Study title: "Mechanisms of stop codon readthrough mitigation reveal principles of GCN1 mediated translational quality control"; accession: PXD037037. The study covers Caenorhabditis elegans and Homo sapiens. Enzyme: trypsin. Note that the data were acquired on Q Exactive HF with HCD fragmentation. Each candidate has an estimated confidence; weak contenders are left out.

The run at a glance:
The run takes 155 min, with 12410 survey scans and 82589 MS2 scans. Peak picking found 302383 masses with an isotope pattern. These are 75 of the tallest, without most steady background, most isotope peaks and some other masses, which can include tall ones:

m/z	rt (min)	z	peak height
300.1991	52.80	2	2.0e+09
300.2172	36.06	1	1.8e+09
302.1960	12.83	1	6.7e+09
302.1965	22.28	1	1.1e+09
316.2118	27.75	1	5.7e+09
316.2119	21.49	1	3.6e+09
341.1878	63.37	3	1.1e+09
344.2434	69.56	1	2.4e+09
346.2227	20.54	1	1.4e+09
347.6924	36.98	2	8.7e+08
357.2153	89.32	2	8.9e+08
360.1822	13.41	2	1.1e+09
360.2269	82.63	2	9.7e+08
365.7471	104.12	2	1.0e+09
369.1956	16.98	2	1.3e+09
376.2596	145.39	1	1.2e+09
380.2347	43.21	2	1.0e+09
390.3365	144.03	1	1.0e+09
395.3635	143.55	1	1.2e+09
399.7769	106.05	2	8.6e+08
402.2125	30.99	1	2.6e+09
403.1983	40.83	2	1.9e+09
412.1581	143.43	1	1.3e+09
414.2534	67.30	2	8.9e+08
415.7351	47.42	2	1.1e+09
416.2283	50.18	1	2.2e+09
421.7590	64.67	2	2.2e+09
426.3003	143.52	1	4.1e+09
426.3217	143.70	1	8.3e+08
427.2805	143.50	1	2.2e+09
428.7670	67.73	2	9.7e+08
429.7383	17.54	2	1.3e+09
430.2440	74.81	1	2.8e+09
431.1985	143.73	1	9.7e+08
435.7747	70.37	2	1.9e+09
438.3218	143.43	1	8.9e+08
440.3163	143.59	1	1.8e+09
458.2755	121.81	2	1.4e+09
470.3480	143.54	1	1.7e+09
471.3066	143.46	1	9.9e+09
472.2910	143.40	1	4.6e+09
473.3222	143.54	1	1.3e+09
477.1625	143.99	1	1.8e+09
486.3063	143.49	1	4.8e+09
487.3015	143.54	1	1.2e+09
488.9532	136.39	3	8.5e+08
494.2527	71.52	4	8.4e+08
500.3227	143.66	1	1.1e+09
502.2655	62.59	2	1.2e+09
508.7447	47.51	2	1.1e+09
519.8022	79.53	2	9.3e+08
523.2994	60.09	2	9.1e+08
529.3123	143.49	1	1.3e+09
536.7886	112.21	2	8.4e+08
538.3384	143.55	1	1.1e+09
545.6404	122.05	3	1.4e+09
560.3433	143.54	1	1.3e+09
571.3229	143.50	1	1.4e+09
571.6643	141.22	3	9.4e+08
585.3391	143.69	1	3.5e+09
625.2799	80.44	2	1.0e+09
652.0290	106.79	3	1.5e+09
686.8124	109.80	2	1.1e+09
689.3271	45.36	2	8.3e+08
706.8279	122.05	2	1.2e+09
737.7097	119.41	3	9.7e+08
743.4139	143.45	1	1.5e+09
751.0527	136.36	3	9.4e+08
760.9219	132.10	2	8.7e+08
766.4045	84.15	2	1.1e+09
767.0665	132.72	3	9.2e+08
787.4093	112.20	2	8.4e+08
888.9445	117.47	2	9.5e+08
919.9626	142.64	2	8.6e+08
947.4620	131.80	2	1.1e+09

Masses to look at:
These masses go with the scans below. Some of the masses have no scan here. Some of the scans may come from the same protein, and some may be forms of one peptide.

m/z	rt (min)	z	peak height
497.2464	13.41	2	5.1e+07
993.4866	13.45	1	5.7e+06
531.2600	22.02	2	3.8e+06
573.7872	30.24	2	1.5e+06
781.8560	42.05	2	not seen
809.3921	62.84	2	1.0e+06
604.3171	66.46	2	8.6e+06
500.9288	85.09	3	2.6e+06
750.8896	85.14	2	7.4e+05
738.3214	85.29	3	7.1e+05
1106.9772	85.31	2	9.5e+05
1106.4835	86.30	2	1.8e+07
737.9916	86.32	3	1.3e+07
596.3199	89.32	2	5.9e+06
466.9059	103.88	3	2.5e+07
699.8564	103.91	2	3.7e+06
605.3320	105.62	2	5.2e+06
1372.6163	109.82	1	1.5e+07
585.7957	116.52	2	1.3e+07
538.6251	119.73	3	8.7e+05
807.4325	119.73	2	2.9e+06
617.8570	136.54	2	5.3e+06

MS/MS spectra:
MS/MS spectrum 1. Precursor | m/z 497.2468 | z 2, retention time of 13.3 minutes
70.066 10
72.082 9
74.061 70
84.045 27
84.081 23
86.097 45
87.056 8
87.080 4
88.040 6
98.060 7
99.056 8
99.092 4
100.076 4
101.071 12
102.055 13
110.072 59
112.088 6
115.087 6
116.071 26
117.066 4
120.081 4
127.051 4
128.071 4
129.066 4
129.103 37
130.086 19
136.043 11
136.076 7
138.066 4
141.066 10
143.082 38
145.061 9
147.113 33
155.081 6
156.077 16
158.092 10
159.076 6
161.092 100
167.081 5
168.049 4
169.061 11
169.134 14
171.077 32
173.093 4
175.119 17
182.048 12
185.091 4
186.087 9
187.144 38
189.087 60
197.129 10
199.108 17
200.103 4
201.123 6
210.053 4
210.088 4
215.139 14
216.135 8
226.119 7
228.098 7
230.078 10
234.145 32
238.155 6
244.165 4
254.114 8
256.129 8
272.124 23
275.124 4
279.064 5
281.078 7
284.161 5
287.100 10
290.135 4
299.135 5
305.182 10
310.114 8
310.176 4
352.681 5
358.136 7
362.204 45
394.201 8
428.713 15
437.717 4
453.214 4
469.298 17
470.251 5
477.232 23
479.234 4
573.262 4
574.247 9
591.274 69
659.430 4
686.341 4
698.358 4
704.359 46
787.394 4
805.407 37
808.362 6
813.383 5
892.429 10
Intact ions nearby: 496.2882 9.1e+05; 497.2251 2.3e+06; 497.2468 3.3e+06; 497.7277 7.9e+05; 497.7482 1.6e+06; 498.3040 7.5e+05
Peptide: TSTLNDGASK - 99%
From: Putative succinate dehydrogenase [ubiquinone] cytochrome b small subunit, mitochondrial (sdhd-1, O62215)
Fragment assignments: 74.061 = a(1); 84.081 = imm. K-NH3; 86.097 = imm. L/I; 87.056 = imm. N; 88.040 = imm. D; 101.071 = internal GA-CO; 129.066 = internal GA; 129.103 = y(1)-H2O; 130.086 = y(1)-NH3; 141.066 = internal AS-H2O; 147.113 = y(1); 159.076 = internal AS; 161.092 = a(2); 171.077 = b(2)-H2O; 187.144 = internal TL-CO; 189.087 = b(2); 197.129 = internal TL-H2O; 215.139 = internal TL; 216.135 = y(2)-H2O; 230.078 = internal ND; 234.145 = y(2); 272.124 = b(3)-H2O; 287.100 = internal NDG; 290.135 = b(3); 305.182 = y(3); 352.681 = y(7)++; 358.136 = internal NDGA; 362.204 = y(4); 394.201 = y(8)-H2O++; 437.717 = y(9)-H2O++; 477.232 = y(5); 573.262 = y(6)-H2O; 574.247 = y(6)-NH3; 591.274 = y(6); 686.341 = y(7)-H2O; 704.359 = y(7); 787.394 = y(8)-H2O; 805.407 = y(8)

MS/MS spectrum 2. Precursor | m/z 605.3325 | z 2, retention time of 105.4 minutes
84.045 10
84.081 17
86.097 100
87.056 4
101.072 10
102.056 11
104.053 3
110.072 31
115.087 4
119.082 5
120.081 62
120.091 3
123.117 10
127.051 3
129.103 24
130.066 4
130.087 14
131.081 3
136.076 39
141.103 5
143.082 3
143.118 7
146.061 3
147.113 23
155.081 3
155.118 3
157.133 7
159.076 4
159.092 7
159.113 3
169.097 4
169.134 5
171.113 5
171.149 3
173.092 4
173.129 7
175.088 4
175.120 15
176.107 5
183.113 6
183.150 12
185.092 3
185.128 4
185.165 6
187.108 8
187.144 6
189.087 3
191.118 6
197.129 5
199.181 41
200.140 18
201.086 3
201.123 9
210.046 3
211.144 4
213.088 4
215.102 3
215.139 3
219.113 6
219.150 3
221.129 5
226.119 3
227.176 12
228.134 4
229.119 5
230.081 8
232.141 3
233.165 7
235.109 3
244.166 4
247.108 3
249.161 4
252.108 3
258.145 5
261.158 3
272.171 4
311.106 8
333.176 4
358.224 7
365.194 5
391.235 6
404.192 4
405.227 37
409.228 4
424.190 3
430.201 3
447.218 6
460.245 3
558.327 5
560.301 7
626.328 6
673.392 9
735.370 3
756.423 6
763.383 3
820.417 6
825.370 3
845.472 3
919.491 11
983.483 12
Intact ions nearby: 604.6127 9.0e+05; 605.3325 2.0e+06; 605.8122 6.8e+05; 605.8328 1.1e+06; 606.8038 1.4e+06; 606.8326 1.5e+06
Peptide: LIYM[+15.9949]ILNGEK - 99%
From: Coatomer subunit beta (copb-1, Q9TYL9)
Fragment assignments: 84.045 = imm. E-H2O; 84.081 = imm. K-NH3; 86.097 = imm. L/I; 87.056 = imm. N; 102.056 = imm. E; 104.053 = imm. M; 129.103 = y(1)-H2O; 130.087 = y(1)-NH3; 136.076 = imm. Y; 147.113 = y(1); 199.181 = a(2); 227.176 = b(2); 258.145 = y(2)-H2O; 333.176 = y(3); 424.190 = internal IYM[+15.9949]; 430.201 = y(4)-NH3; 447.218 = y(4); 560.301 = y(5); 673.392 = y(6); 756.423 = y(7)-CH4SO; 820.417 = y(7); 919.491 = y(8)-CH4SO; 983.483 = y(8)

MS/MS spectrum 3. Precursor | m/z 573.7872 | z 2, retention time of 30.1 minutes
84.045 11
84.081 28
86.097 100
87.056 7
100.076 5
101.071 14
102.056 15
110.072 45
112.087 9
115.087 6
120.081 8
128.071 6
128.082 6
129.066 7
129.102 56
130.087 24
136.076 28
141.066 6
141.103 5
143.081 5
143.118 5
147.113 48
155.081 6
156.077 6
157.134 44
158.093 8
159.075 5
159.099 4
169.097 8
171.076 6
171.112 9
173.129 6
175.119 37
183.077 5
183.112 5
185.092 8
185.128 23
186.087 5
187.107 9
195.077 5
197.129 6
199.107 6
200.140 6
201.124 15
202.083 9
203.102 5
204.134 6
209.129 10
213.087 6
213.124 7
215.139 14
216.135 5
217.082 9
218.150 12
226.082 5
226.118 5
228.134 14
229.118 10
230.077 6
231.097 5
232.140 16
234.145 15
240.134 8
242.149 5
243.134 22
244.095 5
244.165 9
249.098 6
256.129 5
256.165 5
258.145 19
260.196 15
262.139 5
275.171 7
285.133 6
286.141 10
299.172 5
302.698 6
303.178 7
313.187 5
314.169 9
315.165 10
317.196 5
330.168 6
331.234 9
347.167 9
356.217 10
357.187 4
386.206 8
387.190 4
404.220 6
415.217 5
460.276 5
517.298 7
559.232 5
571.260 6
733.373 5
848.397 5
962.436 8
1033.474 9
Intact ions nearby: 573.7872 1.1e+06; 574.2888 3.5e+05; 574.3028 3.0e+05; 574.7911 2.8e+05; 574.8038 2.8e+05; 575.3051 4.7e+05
Peptide: LANDSEIEQK - 99%
From: Protein containing ALS2cr12 (ALS2CR12) signature (pals-37, B6EU63)
Fragment assignments: 84.045 = imm. E-H2O; 84.081 = imm. K-NH3; 86.097 = imm. L/I; 87.056 = imm. N; 101.071 = imm. Q; 102.056 = imm. E; 129.102 = y(1)-H2O; 130.087 = y(1)-NH3; 147.113 = y(1); 157.134 = a(2); 185.128 = b(2); 258.145 = y(2)-NH3; 275.171 = y(2); 299.172 = b(3); 330.168 = internal SEI; 386.206 = y(3)-H2O; 387.190 = y(3)-NH3; 517.298 = y(4); 733.373 = y(6); 848.397 = y(7); 962.436 = y(8); 1033.474 = y(9)

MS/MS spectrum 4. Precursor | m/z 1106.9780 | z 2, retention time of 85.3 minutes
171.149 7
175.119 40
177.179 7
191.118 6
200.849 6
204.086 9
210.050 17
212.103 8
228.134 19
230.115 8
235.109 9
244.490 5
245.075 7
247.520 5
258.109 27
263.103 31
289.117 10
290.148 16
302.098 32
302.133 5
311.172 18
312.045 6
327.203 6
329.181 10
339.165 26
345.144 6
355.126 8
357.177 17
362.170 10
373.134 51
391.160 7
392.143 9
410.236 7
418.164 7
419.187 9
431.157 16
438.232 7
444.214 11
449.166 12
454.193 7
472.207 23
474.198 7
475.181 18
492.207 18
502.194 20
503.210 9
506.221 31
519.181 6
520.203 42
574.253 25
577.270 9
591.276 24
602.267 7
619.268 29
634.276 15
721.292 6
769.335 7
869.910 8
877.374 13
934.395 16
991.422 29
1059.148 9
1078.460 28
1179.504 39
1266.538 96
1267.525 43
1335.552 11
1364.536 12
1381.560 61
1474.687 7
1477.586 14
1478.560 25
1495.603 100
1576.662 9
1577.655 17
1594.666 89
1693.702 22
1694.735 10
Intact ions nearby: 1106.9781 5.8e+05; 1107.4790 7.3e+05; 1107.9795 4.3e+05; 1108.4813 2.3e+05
Peptide: FDEGAVVNN[+0.9840]STSGGGWQSEDR - 95%
From: Galectin (lec-6, Q9N384)
Fragment assignments: 175.119 = y(1); 228.134 = internal GAV; 235.109 = a(2); 245.075 = internal DE; 258.109 = internal EGA; 263.103 = b(2); 290.148 = y(2); 302.098 = internal DEG; 327.203 = internal GAVV; 357.177 = internal EGAV; 373.134 = internal DEGA; 392.143 = b(3); 419.187 = y(3); 431.157 = b(4)-H2O; 449.166 = b(4); 492.207 = a(5); 502.194 = b(5)-H2O; 506.221 = y(4); 520.203 = b(5); 591.276 = a(6); 619.268 = b(6); 634.276 = y(5); 877.374 = y(7); 934.395 = y(8); 991.422 = y(9); 1078.460 = y(10); 1179.504 = y(11); 1266.538 = y(12); 1364.536 = y(13)-NH3; 1381.560 = y(13); 1477.586 = y(14)-H2O; 1478.560 = y(14)-NH3; 1495.603 = y(14); 1576.662 = y(15)-H2O; 1577.655 = y(15)-NH3; 1594.666 = y(15)

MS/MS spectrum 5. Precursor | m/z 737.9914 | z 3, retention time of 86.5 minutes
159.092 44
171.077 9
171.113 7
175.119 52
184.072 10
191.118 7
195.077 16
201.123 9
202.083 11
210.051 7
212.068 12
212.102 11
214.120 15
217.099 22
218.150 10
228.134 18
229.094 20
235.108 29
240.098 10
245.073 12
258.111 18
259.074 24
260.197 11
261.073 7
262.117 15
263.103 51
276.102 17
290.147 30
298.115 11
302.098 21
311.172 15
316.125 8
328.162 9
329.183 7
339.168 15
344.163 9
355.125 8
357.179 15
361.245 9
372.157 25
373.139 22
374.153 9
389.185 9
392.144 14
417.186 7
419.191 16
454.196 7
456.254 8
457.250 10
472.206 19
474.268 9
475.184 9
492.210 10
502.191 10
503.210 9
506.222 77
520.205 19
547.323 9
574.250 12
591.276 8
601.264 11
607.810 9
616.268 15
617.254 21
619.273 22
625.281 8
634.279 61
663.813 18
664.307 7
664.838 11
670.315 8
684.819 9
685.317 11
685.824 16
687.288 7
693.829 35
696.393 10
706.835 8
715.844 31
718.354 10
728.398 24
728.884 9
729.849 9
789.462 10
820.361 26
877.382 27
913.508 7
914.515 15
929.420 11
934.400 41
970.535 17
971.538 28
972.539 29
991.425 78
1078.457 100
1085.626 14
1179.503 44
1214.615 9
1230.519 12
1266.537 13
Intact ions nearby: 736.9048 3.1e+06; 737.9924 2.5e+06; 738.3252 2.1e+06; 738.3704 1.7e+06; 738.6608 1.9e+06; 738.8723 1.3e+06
Relative to scan 4, this peptide measures about 0.99 Da lighter. Shared peaks include scan 4's y(4), y(5), y(7), y(8), y(9), y(10), y(11) and y(12).
Peptide: FDEGAVVNNSTSGGGWQSEDR - 99%
From: Galectin (lec-6, Q9N384)
Fragment assignments: 159.092 = imm. W; 171.113 = internal AV; 175.119 = y(1); 184.072 = internal NS-H2O; 202.083 = internal NS; 214.120 = internal VN; 228.134 = internal GAV; 229.094 = internal NN; 235.108 = a(2); 240.098 = internal EGA-H2O; 258.111 = internal EGA; 263.103 = b(2); 290.147 = y(2); 298.115 = internal NNS-H2O; 302.098 = internal DEG; 316.125 = internal NNS; 328.162 = internal VNN; 357.179 = internal EGAV; 373.139 = internal DEGA; 392.144 = b(3); 419.191 = y(3); 492.210 = a(5); 502.191 = b(5)-H2O; 506.222 = y(4); 520.205 = b(5); 591.276 = a(6); 601.264 = b(6)-H2O; 616.268 = y(5)-H2O; 617.254 = y(5)-NH3; 619.273 = b(6); 634.279 = y(5); 820.361 = y(6); 877.382 = y(7); 934.400 = y(8); 991.425 = y(9); 1078.457 = y(10); 1179.503 = y(11); 1266.537 = y(12)
Probably co-isolated: QM[+15.9949]LLGPSAAIQQAK (2+), giving 218.150 = y(2); 276.102 = b(2); 389.185 = b(3); 474.268 = y(4); 913.508 = y(9); 970.535 = y(10)

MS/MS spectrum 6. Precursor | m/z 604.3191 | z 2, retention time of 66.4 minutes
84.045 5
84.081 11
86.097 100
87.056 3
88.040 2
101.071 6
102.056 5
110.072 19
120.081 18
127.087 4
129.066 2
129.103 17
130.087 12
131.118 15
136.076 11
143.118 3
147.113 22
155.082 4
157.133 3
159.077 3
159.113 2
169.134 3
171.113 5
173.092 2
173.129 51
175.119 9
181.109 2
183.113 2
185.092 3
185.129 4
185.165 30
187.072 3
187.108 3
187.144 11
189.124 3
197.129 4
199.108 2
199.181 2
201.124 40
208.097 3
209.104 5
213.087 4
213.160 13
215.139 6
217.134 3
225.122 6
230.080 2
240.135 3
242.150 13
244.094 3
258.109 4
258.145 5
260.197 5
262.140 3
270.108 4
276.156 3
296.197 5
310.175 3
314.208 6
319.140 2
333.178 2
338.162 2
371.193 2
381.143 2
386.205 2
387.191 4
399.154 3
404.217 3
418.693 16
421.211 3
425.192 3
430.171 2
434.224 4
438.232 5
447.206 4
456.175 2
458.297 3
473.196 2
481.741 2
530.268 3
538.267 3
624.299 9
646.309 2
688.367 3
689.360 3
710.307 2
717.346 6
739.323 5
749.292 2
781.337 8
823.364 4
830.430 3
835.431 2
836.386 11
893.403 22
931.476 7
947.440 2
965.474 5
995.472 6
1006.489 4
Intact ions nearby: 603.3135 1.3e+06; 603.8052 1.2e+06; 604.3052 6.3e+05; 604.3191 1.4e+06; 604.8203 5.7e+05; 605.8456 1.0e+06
Peptide: VLTLAM[+15.9949]ETADK - 99%
From: Phosphoglucomutase-2 (pgm-2, O45934)
Fragment assignments: 84.045 = imm. E-H2O; 84.081 = imm. K-NH3; 86.097 = imm. L/I; 88.040 = imm. D; 102.056 = imm. E; 129.103 = y(1)-H2O; 130.087 = y(1)-NH3; 147.113 = y(1); 185.165 = a(2); 213.160 = b(2); 262.140 = y(2); 296.197 = b(3)-H2O; 314.208 = b(3); 333.178 = y(3); 434.224 = y(4); 646.309 = y(6)-CH4SO; 710.307 = y(6); 717.346 = y(7)-CH4SO; 781.337 = y(7); 830.430 = y(8)-CH4SO; 931.476 = y(9)-CH4SO; 995.472 = y(9)

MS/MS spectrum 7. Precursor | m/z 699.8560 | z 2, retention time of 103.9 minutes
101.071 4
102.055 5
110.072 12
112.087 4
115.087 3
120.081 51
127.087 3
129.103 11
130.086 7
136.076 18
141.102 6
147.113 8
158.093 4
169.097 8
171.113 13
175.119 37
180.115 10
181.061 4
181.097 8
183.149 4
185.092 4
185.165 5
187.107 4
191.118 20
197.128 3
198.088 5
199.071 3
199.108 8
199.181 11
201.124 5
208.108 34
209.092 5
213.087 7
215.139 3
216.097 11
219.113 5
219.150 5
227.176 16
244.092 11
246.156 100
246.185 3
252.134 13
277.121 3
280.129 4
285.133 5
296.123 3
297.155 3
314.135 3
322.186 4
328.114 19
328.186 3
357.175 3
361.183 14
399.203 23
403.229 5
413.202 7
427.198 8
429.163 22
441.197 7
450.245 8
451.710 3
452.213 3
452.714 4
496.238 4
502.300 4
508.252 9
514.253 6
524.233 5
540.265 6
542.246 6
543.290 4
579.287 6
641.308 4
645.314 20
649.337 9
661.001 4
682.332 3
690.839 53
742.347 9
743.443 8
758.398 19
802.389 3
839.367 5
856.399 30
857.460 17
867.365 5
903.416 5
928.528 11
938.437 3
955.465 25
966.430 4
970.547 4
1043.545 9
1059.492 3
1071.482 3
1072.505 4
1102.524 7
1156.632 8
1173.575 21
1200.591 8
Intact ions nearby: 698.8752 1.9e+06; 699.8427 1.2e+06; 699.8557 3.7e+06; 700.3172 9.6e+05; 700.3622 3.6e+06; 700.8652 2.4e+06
Peptide: TPDDIVLHFN[+0.9840]AR - 99%
From: Galectin (lec-6, Q9N384)
Fragment assignments: 110.072 = imm. H; 112.087 = imm. R-NH3; 120.081 = imm. F; 158.093 = y(1)-NH3; 171.113 = a(2); 175.119 = y(1); 181.097 = b(2)-H2O; 185.092 = internal PD-CO; 199.108 = b(2); 213.087 = internal PD; 246.156 = y(2); 285.133 = internal HF; 296.123 = b(3)-H2O; 314.135 = b(3); 328.114 = internal PDD; 328.186 = internal DIV; 361.183 = y(3); 429.163 = b(4); 441.197 = internal PDDI; 508.252 = y(4); 514.253 = a(5); 524.233 = b(5)-H2O; 540.265 = internal PDDIV; 542.246 = b(5); 543.290 = y(9)++; 641.308 = b(6); 645.314 = y(5); 649.337 = y(11)++; 758.398 = y(6); 857.460 = y(7); 970.547 = y(8); 1200.591 = y(10)

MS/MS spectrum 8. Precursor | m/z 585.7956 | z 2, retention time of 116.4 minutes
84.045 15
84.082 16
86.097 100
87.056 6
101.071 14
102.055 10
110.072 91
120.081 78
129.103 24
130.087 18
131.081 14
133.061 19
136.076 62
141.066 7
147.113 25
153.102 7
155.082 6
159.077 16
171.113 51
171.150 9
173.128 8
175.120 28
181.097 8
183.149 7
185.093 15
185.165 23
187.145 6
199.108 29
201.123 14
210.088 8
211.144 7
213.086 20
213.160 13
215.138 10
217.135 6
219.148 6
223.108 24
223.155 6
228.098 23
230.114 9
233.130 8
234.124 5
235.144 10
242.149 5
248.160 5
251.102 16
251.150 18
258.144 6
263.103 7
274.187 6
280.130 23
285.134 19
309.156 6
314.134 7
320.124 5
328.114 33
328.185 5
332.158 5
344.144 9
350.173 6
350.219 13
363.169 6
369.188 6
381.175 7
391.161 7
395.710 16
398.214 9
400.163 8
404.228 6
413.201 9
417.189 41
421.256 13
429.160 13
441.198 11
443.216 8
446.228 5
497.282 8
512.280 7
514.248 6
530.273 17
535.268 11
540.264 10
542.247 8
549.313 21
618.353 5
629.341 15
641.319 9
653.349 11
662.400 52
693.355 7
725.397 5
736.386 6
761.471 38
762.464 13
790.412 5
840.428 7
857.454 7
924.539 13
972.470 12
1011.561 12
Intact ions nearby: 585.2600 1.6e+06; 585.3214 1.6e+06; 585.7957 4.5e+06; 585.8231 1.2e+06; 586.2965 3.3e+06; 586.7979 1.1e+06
Compared with scan 7, this peptide measures about 228.12 Da lighter. The peaks in common include that scan's b(2), b(3), b(4), b(5) and b(6). Shifted by that mass: that scan's y(3) to 133.061 (y(1) here), y(4) to 280.130 (y(2) here), y(5) to 417.189 (y(3) here), y(6) to 530.273 (y(4) here), y(7) to 629.341 (y(5) here).
Peptide: TPDDIVLHFN - 99%
From: Galectin (lec-6, Q9N384)
Fragment assignments: 86.097 = imm. L/I; 87.056 = imm. N; 110.072 = imm. H; 120.081 = imm. F; 133.061 = y(1); 171.113 = a(2); 181.097 = b(2)-H2O; 199.108 = b(2); 263.103 = y(2)-NH3; 280.130 = y(2); 314.134 = b(3); 328.114 = internal PDD; 328.185 = internal DIV; 344.144 = internal DDI; 350.219 = internal VLH; 400.163 = y(3)-NH3; 417.189 = y(3); 429.160 = b(4); 441.198 = internal PDDI; 443.216 = internal DDIV; 446.228 = b(8)++; 514.248 = a(5); 530.273 = y(4); 535.268 = y(9)++; 540.264 = internal PDDIV; 542.247 = b(5); 629.341 = y(5); 641.319 = b(6); 653.349 = internal PDDIVL; 725.397 = y(6)-NH3; 736.386 = b(7)-H2O; 840.428 = y(7)-NH3; 857.454 = y(7); 972.470 = y(8)

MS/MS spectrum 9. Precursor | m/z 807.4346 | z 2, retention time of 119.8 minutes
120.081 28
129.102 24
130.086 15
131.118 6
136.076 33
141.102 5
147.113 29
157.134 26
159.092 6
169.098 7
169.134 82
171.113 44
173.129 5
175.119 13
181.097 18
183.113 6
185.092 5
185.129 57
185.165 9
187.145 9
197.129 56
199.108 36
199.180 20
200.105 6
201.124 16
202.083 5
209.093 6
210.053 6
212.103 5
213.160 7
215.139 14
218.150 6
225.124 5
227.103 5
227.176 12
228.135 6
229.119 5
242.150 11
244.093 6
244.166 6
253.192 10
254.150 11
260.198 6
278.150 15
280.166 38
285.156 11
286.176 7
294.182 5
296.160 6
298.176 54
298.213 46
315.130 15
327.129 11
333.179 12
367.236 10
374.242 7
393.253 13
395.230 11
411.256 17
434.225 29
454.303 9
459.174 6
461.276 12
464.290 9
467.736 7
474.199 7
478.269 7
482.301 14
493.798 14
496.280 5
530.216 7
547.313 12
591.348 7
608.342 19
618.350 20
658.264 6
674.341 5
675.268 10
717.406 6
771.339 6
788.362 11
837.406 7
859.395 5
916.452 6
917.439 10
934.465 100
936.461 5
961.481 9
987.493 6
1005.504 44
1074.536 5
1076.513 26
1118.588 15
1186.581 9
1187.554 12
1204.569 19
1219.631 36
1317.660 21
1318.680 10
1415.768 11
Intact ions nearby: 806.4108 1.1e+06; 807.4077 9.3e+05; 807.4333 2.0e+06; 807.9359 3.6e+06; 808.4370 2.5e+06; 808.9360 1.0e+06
Peptide: PTPVTLAPNDFSNIK - 99%
From: Coatomer subunit beta (copb-1, Q9TYL9)
Fragment assignments: 120.081 = imm. F; 129.102 = y(1)-H2O; 130.086 = y(1)-NH3; 147.113 = y(1); 171.113 = a(2); 181.097 = b(2)-H2O; 199.108 = b(2); 260.198 = y(2); 278.150 = b(3)-H2O; 280.166 = internal TPV-H2O; 286.176 = internal TLA; 296.160 = b(3); 298.176 = internal TPV; 327.129 = internal PND; 367.236 = a(4); 374.242 = y(3); 395.230 = b(4); 461.276 = y(4); 467.736 = y(8)++; 474.199 = internal PNDF; 478.269 = b(5)-H2O; 482.301 = internal PVTLA; 496.280 = b(5); 591.348 = b(6)-H2O; 608.342 = y(5); 837.406 = y(7); 916.452 = y(8)-H2O; 917.439 = y(8)-NH3; 934.465 = y(8); 987.493 = y(9)-H2O; 1005.504 = y(9); 1118.588 = y(10); 1219.631 = y(11); 1415.768 = y(13)

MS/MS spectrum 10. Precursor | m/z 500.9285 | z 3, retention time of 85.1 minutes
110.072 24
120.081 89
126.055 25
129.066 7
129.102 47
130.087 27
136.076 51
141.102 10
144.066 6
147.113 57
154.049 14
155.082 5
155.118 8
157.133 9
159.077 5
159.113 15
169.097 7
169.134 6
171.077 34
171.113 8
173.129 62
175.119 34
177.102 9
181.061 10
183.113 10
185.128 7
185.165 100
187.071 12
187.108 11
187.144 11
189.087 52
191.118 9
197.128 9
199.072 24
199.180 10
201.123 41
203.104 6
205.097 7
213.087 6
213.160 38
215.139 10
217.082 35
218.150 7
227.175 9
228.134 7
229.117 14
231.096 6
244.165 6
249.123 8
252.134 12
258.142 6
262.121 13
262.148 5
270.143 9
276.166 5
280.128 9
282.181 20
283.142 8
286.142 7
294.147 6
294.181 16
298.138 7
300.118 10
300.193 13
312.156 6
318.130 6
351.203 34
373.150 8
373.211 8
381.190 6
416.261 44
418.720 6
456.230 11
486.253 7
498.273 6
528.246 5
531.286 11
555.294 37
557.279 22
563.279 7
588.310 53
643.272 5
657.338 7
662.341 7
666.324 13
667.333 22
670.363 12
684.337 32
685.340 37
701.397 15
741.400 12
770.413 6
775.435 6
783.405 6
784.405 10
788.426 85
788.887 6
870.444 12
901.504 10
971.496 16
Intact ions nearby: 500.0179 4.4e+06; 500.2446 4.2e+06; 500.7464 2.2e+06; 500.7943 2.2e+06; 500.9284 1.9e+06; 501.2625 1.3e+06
Peptide: SETVITEALTGHSR - 99%
From: Beclin homolog (bec-1, Q22592)
Fragment assignments: 110.072 = imm. H; 175.119 = y(1); 189.087 = a(2); 199.072 = b(2)-H2O; 217.082 = b(2); 262.148 = y(2); 300.118 = b(3)-H2O; 318.130 = b(3); 456.230 = y(4); 486.253 = y(9)++; 557.279 = y(5); 670.363 = y(6); 741.400 = y(7); 870.444 = y(8); 971.496 = y(9)
Probably co-isolated: VLSIGDGIAR (2+), giving 213.160 = b(2); 300.193 = b(3); 416.261 = y(4); 531.286 = y(5); 588.310 = y(6); 701.397 = y(7); 788.426 = y(8)

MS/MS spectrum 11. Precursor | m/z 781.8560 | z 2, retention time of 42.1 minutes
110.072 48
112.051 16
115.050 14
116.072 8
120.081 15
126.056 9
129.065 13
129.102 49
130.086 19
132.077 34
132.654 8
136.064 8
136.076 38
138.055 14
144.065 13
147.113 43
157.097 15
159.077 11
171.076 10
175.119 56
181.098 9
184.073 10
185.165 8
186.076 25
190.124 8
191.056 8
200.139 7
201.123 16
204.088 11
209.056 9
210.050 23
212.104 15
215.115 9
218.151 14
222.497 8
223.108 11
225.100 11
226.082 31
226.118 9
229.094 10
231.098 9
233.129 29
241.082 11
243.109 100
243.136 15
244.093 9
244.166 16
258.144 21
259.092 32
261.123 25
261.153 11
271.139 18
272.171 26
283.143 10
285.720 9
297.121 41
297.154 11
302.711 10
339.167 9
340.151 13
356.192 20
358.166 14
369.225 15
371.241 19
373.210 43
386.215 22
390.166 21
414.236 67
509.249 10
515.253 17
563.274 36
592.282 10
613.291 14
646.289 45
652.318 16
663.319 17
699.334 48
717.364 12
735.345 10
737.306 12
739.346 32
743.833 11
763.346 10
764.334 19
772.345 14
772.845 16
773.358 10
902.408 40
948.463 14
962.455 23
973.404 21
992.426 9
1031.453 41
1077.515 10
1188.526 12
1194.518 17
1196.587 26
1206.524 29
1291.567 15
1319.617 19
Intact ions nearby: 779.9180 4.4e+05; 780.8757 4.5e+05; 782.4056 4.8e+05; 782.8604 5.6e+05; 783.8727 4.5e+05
Peptide: VGNPYEYSHENPR isolated at M+1 - 99%
From: Putative endoplasmic reticulum metallopeptidase 1-A (B0495.7, Q09216)
Fragment assignments: 110.072 = imm. H; 129.102 = a(2); 136.076 = imm. Y; 157.097 = b(2); 175.119 = y(1); 271.139 = b(3); 272.171 = y(2); 386.215 = y(3); 390.166 = internal PYE; 515.253 = y(4); 646.289 = y(10)++; 652.318 = y(5); 739.346 = y(6); 772.345 = parent-H2O++; 772.845 = parent-NH3++; 902.408 = y(7); 1031.453 = y(8); 1194.518 = y(9); 1291.567 = y(10)

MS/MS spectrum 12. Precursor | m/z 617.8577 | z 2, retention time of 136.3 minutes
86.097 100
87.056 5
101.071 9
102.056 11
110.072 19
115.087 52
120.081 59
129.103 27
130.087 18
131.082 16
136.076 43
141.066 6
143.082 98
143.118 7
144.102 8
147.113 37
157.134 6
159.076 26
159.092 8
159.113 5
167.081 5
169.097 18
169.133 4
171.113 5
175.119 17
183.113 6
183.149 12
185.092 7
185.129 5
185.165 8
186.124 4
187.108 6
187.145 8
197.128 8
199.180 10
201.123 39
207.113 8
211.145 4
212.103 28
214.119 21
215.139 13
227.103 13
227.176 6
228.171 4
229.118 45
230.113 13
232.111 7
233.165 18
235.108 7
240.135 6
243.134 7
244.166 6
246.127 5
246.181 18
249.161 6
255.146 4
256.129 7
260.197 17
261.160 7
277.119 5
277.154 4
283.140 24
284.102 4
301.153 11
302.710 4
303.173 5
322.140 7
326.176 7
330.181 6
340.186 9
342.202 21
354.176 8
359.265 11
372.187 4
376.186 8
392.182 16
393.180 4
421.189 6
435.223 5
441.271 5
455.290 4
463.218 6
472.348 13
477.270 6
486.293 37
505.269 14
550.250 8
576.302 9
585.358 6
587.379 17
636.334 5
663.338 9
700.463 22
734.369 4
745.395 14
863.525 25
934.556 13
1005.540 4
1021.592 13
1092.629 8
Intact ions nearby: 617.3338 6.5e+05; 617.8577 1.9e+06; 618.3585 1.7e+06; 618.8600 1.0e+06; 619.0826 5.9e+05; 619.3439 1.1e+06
Peptide: AAASAYIDLIVK - 99%
From: Coatomer subunit beta (copb-1, Q9TYL9)
Fragment assignments: 86.097 = imm. L/I; 115.087 = a(2); 129.103 = y(1)-H2O; 130.087 = y(1)-NH3; 136.076 = imm. Y; 143.082 = b(2); 147.113 = y(1); 186.124 = a(3); 212.103 = internal AAS-H2O; 214.119 = b(3); 228.171 = y(2)-H2O; 230.113 = internal AAS; 246.181 = y(2); 283.140 = b(4)-H2O; 301.153 = b(4); 322.140 = internal SAY; 342.202 = internal IDL; 354.176 = b(5)-H2O; 359.265 = y(3); 372.187 = b(5); 392.182 = internal YID; 393.180 = internal ASAY; 435.223 = internal SAYI; 441.271 = internal DLIV; 455.290 = internal IDLI; 463.218 = internal AYID; 472.348 = y(4); 505.269 = internal YIDL; 587.379 = y(5); 700.463 = y(6); 863.525 = y(7); 934.556 = y(8); 1021.592 = y(9); 1092.629 = y(10)

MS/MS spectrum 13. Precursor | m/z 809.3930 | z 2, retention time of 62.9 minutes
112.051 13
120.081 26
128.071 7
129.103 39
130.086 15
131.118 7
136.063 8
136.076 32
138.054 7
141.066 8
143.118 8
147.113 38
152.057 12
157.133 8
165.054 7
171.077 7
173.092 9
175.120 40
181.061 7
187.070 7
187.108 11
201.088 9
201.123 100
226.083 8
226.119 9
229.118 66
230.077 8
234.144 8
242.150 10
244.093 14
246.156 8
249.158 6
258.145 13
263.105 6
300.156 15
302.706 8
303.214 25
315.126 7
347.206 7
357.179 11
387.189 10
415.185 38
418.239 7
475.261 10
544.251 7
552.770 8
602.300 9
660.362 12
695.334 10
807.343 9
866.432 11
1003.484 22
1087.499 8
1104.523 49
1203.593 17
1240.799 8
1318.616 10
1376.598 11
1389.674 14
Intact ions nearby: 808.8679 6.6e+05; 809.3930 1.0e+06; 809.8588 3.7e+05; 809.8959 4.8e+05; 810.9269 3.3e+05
Peptide: DIADVTNNDEIDRK - 99%
From: Cell death abnormality protein 12 (ced-12, Q8STE5)
Fragment assignments: 129.103 = y(1)-H2O; 130.086 = y(1)-NH3; 147.113 = y(1); 187.070 = internal AD; 201.123 = a(2); 229.118 = b(2); 230.077 = internal ND; 300.156 = b(3); 303.214 = y(2); 387.189 = a(4); 415.185 = b(4); 418.239 = y(3); 544.251 = y(9)-NH3++; 552.770 = y(9)++; 602.300 = y(10)++; 660.362 = y(5); 695.334 = y(12)++; 1003.484 = y(8); 1087.499 = y(9)-NH3; 1104.523 = y(9); 1203.593 = y(10); 1318.616 = y(11); 1389.674 = y(12)

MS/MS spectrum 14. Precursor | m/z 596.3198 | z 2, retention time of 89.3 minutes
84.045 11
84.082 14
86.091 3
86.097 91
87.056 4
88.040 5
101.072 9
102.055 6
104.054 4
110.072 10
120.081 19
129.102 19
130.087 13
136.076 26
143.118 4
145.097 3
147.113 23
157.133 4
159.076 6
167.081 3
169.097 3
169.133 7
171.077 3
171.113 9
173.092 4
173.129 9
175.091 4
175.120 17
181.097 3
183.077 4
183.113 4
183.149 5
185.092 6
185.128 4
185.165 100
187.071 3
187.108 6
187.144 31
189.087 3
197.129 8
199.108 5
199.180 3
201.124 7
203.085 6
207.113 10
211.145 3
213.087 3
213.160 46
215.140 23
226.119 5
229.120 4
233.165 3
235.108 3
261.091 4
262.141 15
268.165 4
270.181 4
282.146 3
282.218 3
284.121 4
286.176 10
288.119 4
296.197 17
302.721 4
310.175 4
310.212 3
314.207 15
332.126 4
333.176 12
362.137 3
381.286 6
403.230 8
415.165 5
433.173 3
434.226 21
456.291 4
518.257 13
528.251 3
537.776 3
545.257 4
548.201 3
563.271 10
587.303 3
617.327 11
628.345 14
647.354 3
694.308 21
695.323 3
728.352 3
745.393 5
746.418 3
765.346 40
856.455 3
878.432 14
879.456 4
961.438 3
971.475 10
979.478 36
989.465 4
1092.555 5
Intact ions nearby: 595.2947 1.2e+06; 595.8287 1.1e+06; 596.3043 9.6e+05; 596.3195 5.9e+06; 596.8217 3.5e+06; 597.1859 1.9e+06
Against scan 6, this peptide measures about 16.00 Da lighter. The peaks in common include scan 6's b(2), b(3), y(1), y(2), y(3) and y(4). Moved by the same mass: scan 6's y(6) to 694.308, y(7) to 765.346, y(9) to 979.478.
Peptide: VLTLAMETADK - 99%
From: Phosphoglucomutase-2 (pgm-2, O45934)
Fragment assignments: 84.045 = imm. E-H2O; 84.082 = imm. K-NH3; 86.097 = imm. L/I; 88.040 = imm. D; 102.055 = imm. E; 104.054 = imm. M; 129.102 = y(1)-H2O; 130.087 = y(1)-NH3; 145.097 = internal TA-CO; 147.113 = y(1); 157.133 = internal LA-CO; 159.076 = internal AD-CO; 173.092 = internal TA; 175.091 = internal AM-CO; 185.128 = internal LA; 185.165 = a(2); 187.071 = internal AD; 187.144 = internal LT-CO; 197.129 = internal LT-H2O; 203.085 = internal AM; 213.160 = b(2); 215.140 = internal LT; 261.091 = internal ME; 262.141 = y(2); 268.165 = internal TLA-H2O; 286.176 = internal TLA; 288.119 = internal TAD; 296.197 = b(3)-H2O; 314.207 = b(3); 332.126 = internal AME; 333.176 = y(3); 362.137 = internal MET; 433.173 = internal AMET; 434.226 = y(4); 537.776 = y(10)-H2O++; 545.257 = y(5)-H2O; 563.271 = y(5); 694.308 = y(6); 765.346 = y(7); 878.432 = y(8); 979.478 = y(9); 1092.555 = y(10)
Probably co-isolated: SRLVGDLDDAQVDVER (3+), giving 175.120 = y(1); 403.230 = y(3); 456.291 = b(4); 518.257 = y(4); 617.327 = y(5); 628.345 = b(6); 856.455 = b(8); 971.475 = b(9)

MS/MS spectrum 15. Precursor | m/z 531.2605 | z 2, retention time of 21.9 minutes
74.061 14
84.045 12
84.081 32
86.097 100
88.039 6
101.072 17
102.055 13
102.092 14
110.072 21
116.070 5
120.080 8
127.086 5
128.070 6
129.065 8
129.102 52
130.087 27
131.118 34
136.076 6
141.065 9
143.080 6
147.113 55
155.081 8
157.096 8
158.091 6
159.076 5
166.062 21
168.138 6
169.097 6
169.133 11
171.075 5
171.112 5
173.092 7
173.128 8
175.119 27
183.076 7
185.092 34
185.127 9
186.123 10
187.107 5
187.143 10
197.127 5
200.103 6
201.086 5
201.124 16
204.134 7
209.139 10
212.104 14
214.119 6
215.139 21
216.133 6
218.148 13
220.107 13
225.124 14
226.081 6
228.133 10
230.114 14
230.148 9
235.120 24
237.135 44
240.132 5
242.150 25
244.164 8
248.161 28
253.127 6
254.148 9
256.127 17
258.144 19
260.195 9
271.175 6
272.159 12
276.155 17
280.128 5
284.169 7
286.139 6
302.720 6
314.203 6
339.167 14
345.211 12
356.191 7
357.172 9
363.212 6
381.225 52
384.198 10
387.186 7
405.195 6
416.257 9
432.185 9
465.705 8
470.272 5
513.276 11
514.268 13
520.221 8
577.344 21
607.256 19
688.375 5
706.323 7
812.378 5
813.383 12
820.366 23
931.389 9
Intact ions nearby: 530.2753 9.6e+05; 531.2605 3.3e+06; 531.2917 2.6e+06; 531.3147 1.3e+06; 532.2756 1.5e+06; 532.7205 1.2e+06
Peptide: LQNVSDEEK - 99%
From: Beclin homolog (bec-1, Q22592)
Fragment assignments: 84.045 = imm. E-H2O; 84.081 = imm. K-NH3; 86.097 = imm. L/I; 88.039 = imm. D; 101.072 = imm. Q; 102.055 = imm. E; 129.102 = y(1)-H2O; 130.087 = y(1)-NH3; 147.113 = y(1); 225.124 = b(2)-NH3; 242.150 = b(2); 258.144 = y(2)-H2O; 276.155 = y(2); 339.167 = b(3)-NH3; 356.191 = b(3); 387.186 = y(3)-H2O; 405.195 = y(3); 465.705 = y(8)-H2O++; 520.221 = y(4); 607.256 = y(5); 706.323 = y(6); 820.366 = y(7); 931.389 = y(8)-NH3

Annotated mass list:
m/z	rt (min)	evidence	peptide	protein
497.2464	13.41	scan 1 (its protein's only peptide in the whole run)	TSTLNDGASK	sdhd-1 (rests on one peptide)
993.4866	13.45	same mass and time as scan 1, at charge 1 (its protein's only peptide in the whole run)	TSTLNDGASK	sdhd-1 (rests on one peptide)
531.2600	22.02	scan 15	LQNVSDEEK	bec-1
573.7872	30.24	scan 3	LANDSEIEQK	pals-37
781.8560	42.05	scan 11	VGNPYEYSHENPR isolated at M+1	B0495.7
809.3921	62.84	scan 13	DIADVTNNDEIDRK	ced-12
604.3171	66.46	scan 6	VLTLAM[+15.9949]ETADK	pgm-2
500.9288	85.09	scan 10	SETVITEALTGHSR	bec-1
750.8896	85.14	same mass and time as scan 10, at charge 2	SETVITEALTGHSR	bec-1
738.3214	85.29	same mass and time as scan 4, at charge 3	FDEGAVVNN[+0.9840]STSGGGWQSEDR	lec-6
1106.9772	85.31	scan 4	FDEGAVVNN[+0.9840]STSGGGWQSEDR	lec-6
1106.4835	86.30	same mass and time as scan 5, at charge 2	FDEGAVVNNSTSGGGWQSEDR	lec-6
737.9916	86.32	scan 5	FDEGAVVNNSTSGGGWQSEDR	lec-6
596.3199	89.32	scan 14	VLTLAMETADK	pgm-2
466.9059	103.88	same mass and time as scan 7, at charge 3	TPDDIVLHFN[+0.9840]AR	lec-6
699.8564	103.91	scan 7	TPDDIVLHFN[+0.9840]AR	lec-6
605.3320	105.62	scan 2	LIYM[+15.9949]ILNGEK	copb-1
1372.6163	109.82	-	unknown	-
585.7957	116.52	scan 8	TPDDIVLHFN	lec-6
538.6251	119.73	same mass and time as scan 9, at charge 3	PTPVTLAPNDFSNIK	copb-1
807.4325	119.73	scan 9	PTPVTLAPNDFSNIK	copb-1
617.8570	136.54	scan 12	AAASAYIDLIVK	copb-1

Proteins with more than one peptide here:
- Scans 2, 9 and 12: 3 peptides of Coatomer subunit beta (copb-1, Q9TYL9). These scans cover residues 45-54, 281-292 and 781-795 of its 971 residues.
- Scans 4, 5, 7 and 8: 3 peptides of Galectin (lec-6, Q9N384). These scans cover residues 53-85 of its 146 residues.
- Scans 10 and 15: 2 peptides of Beclin homolog (bec-1, Q22592). These scans cover residues 34-47 and 113-121 of its 375 residues.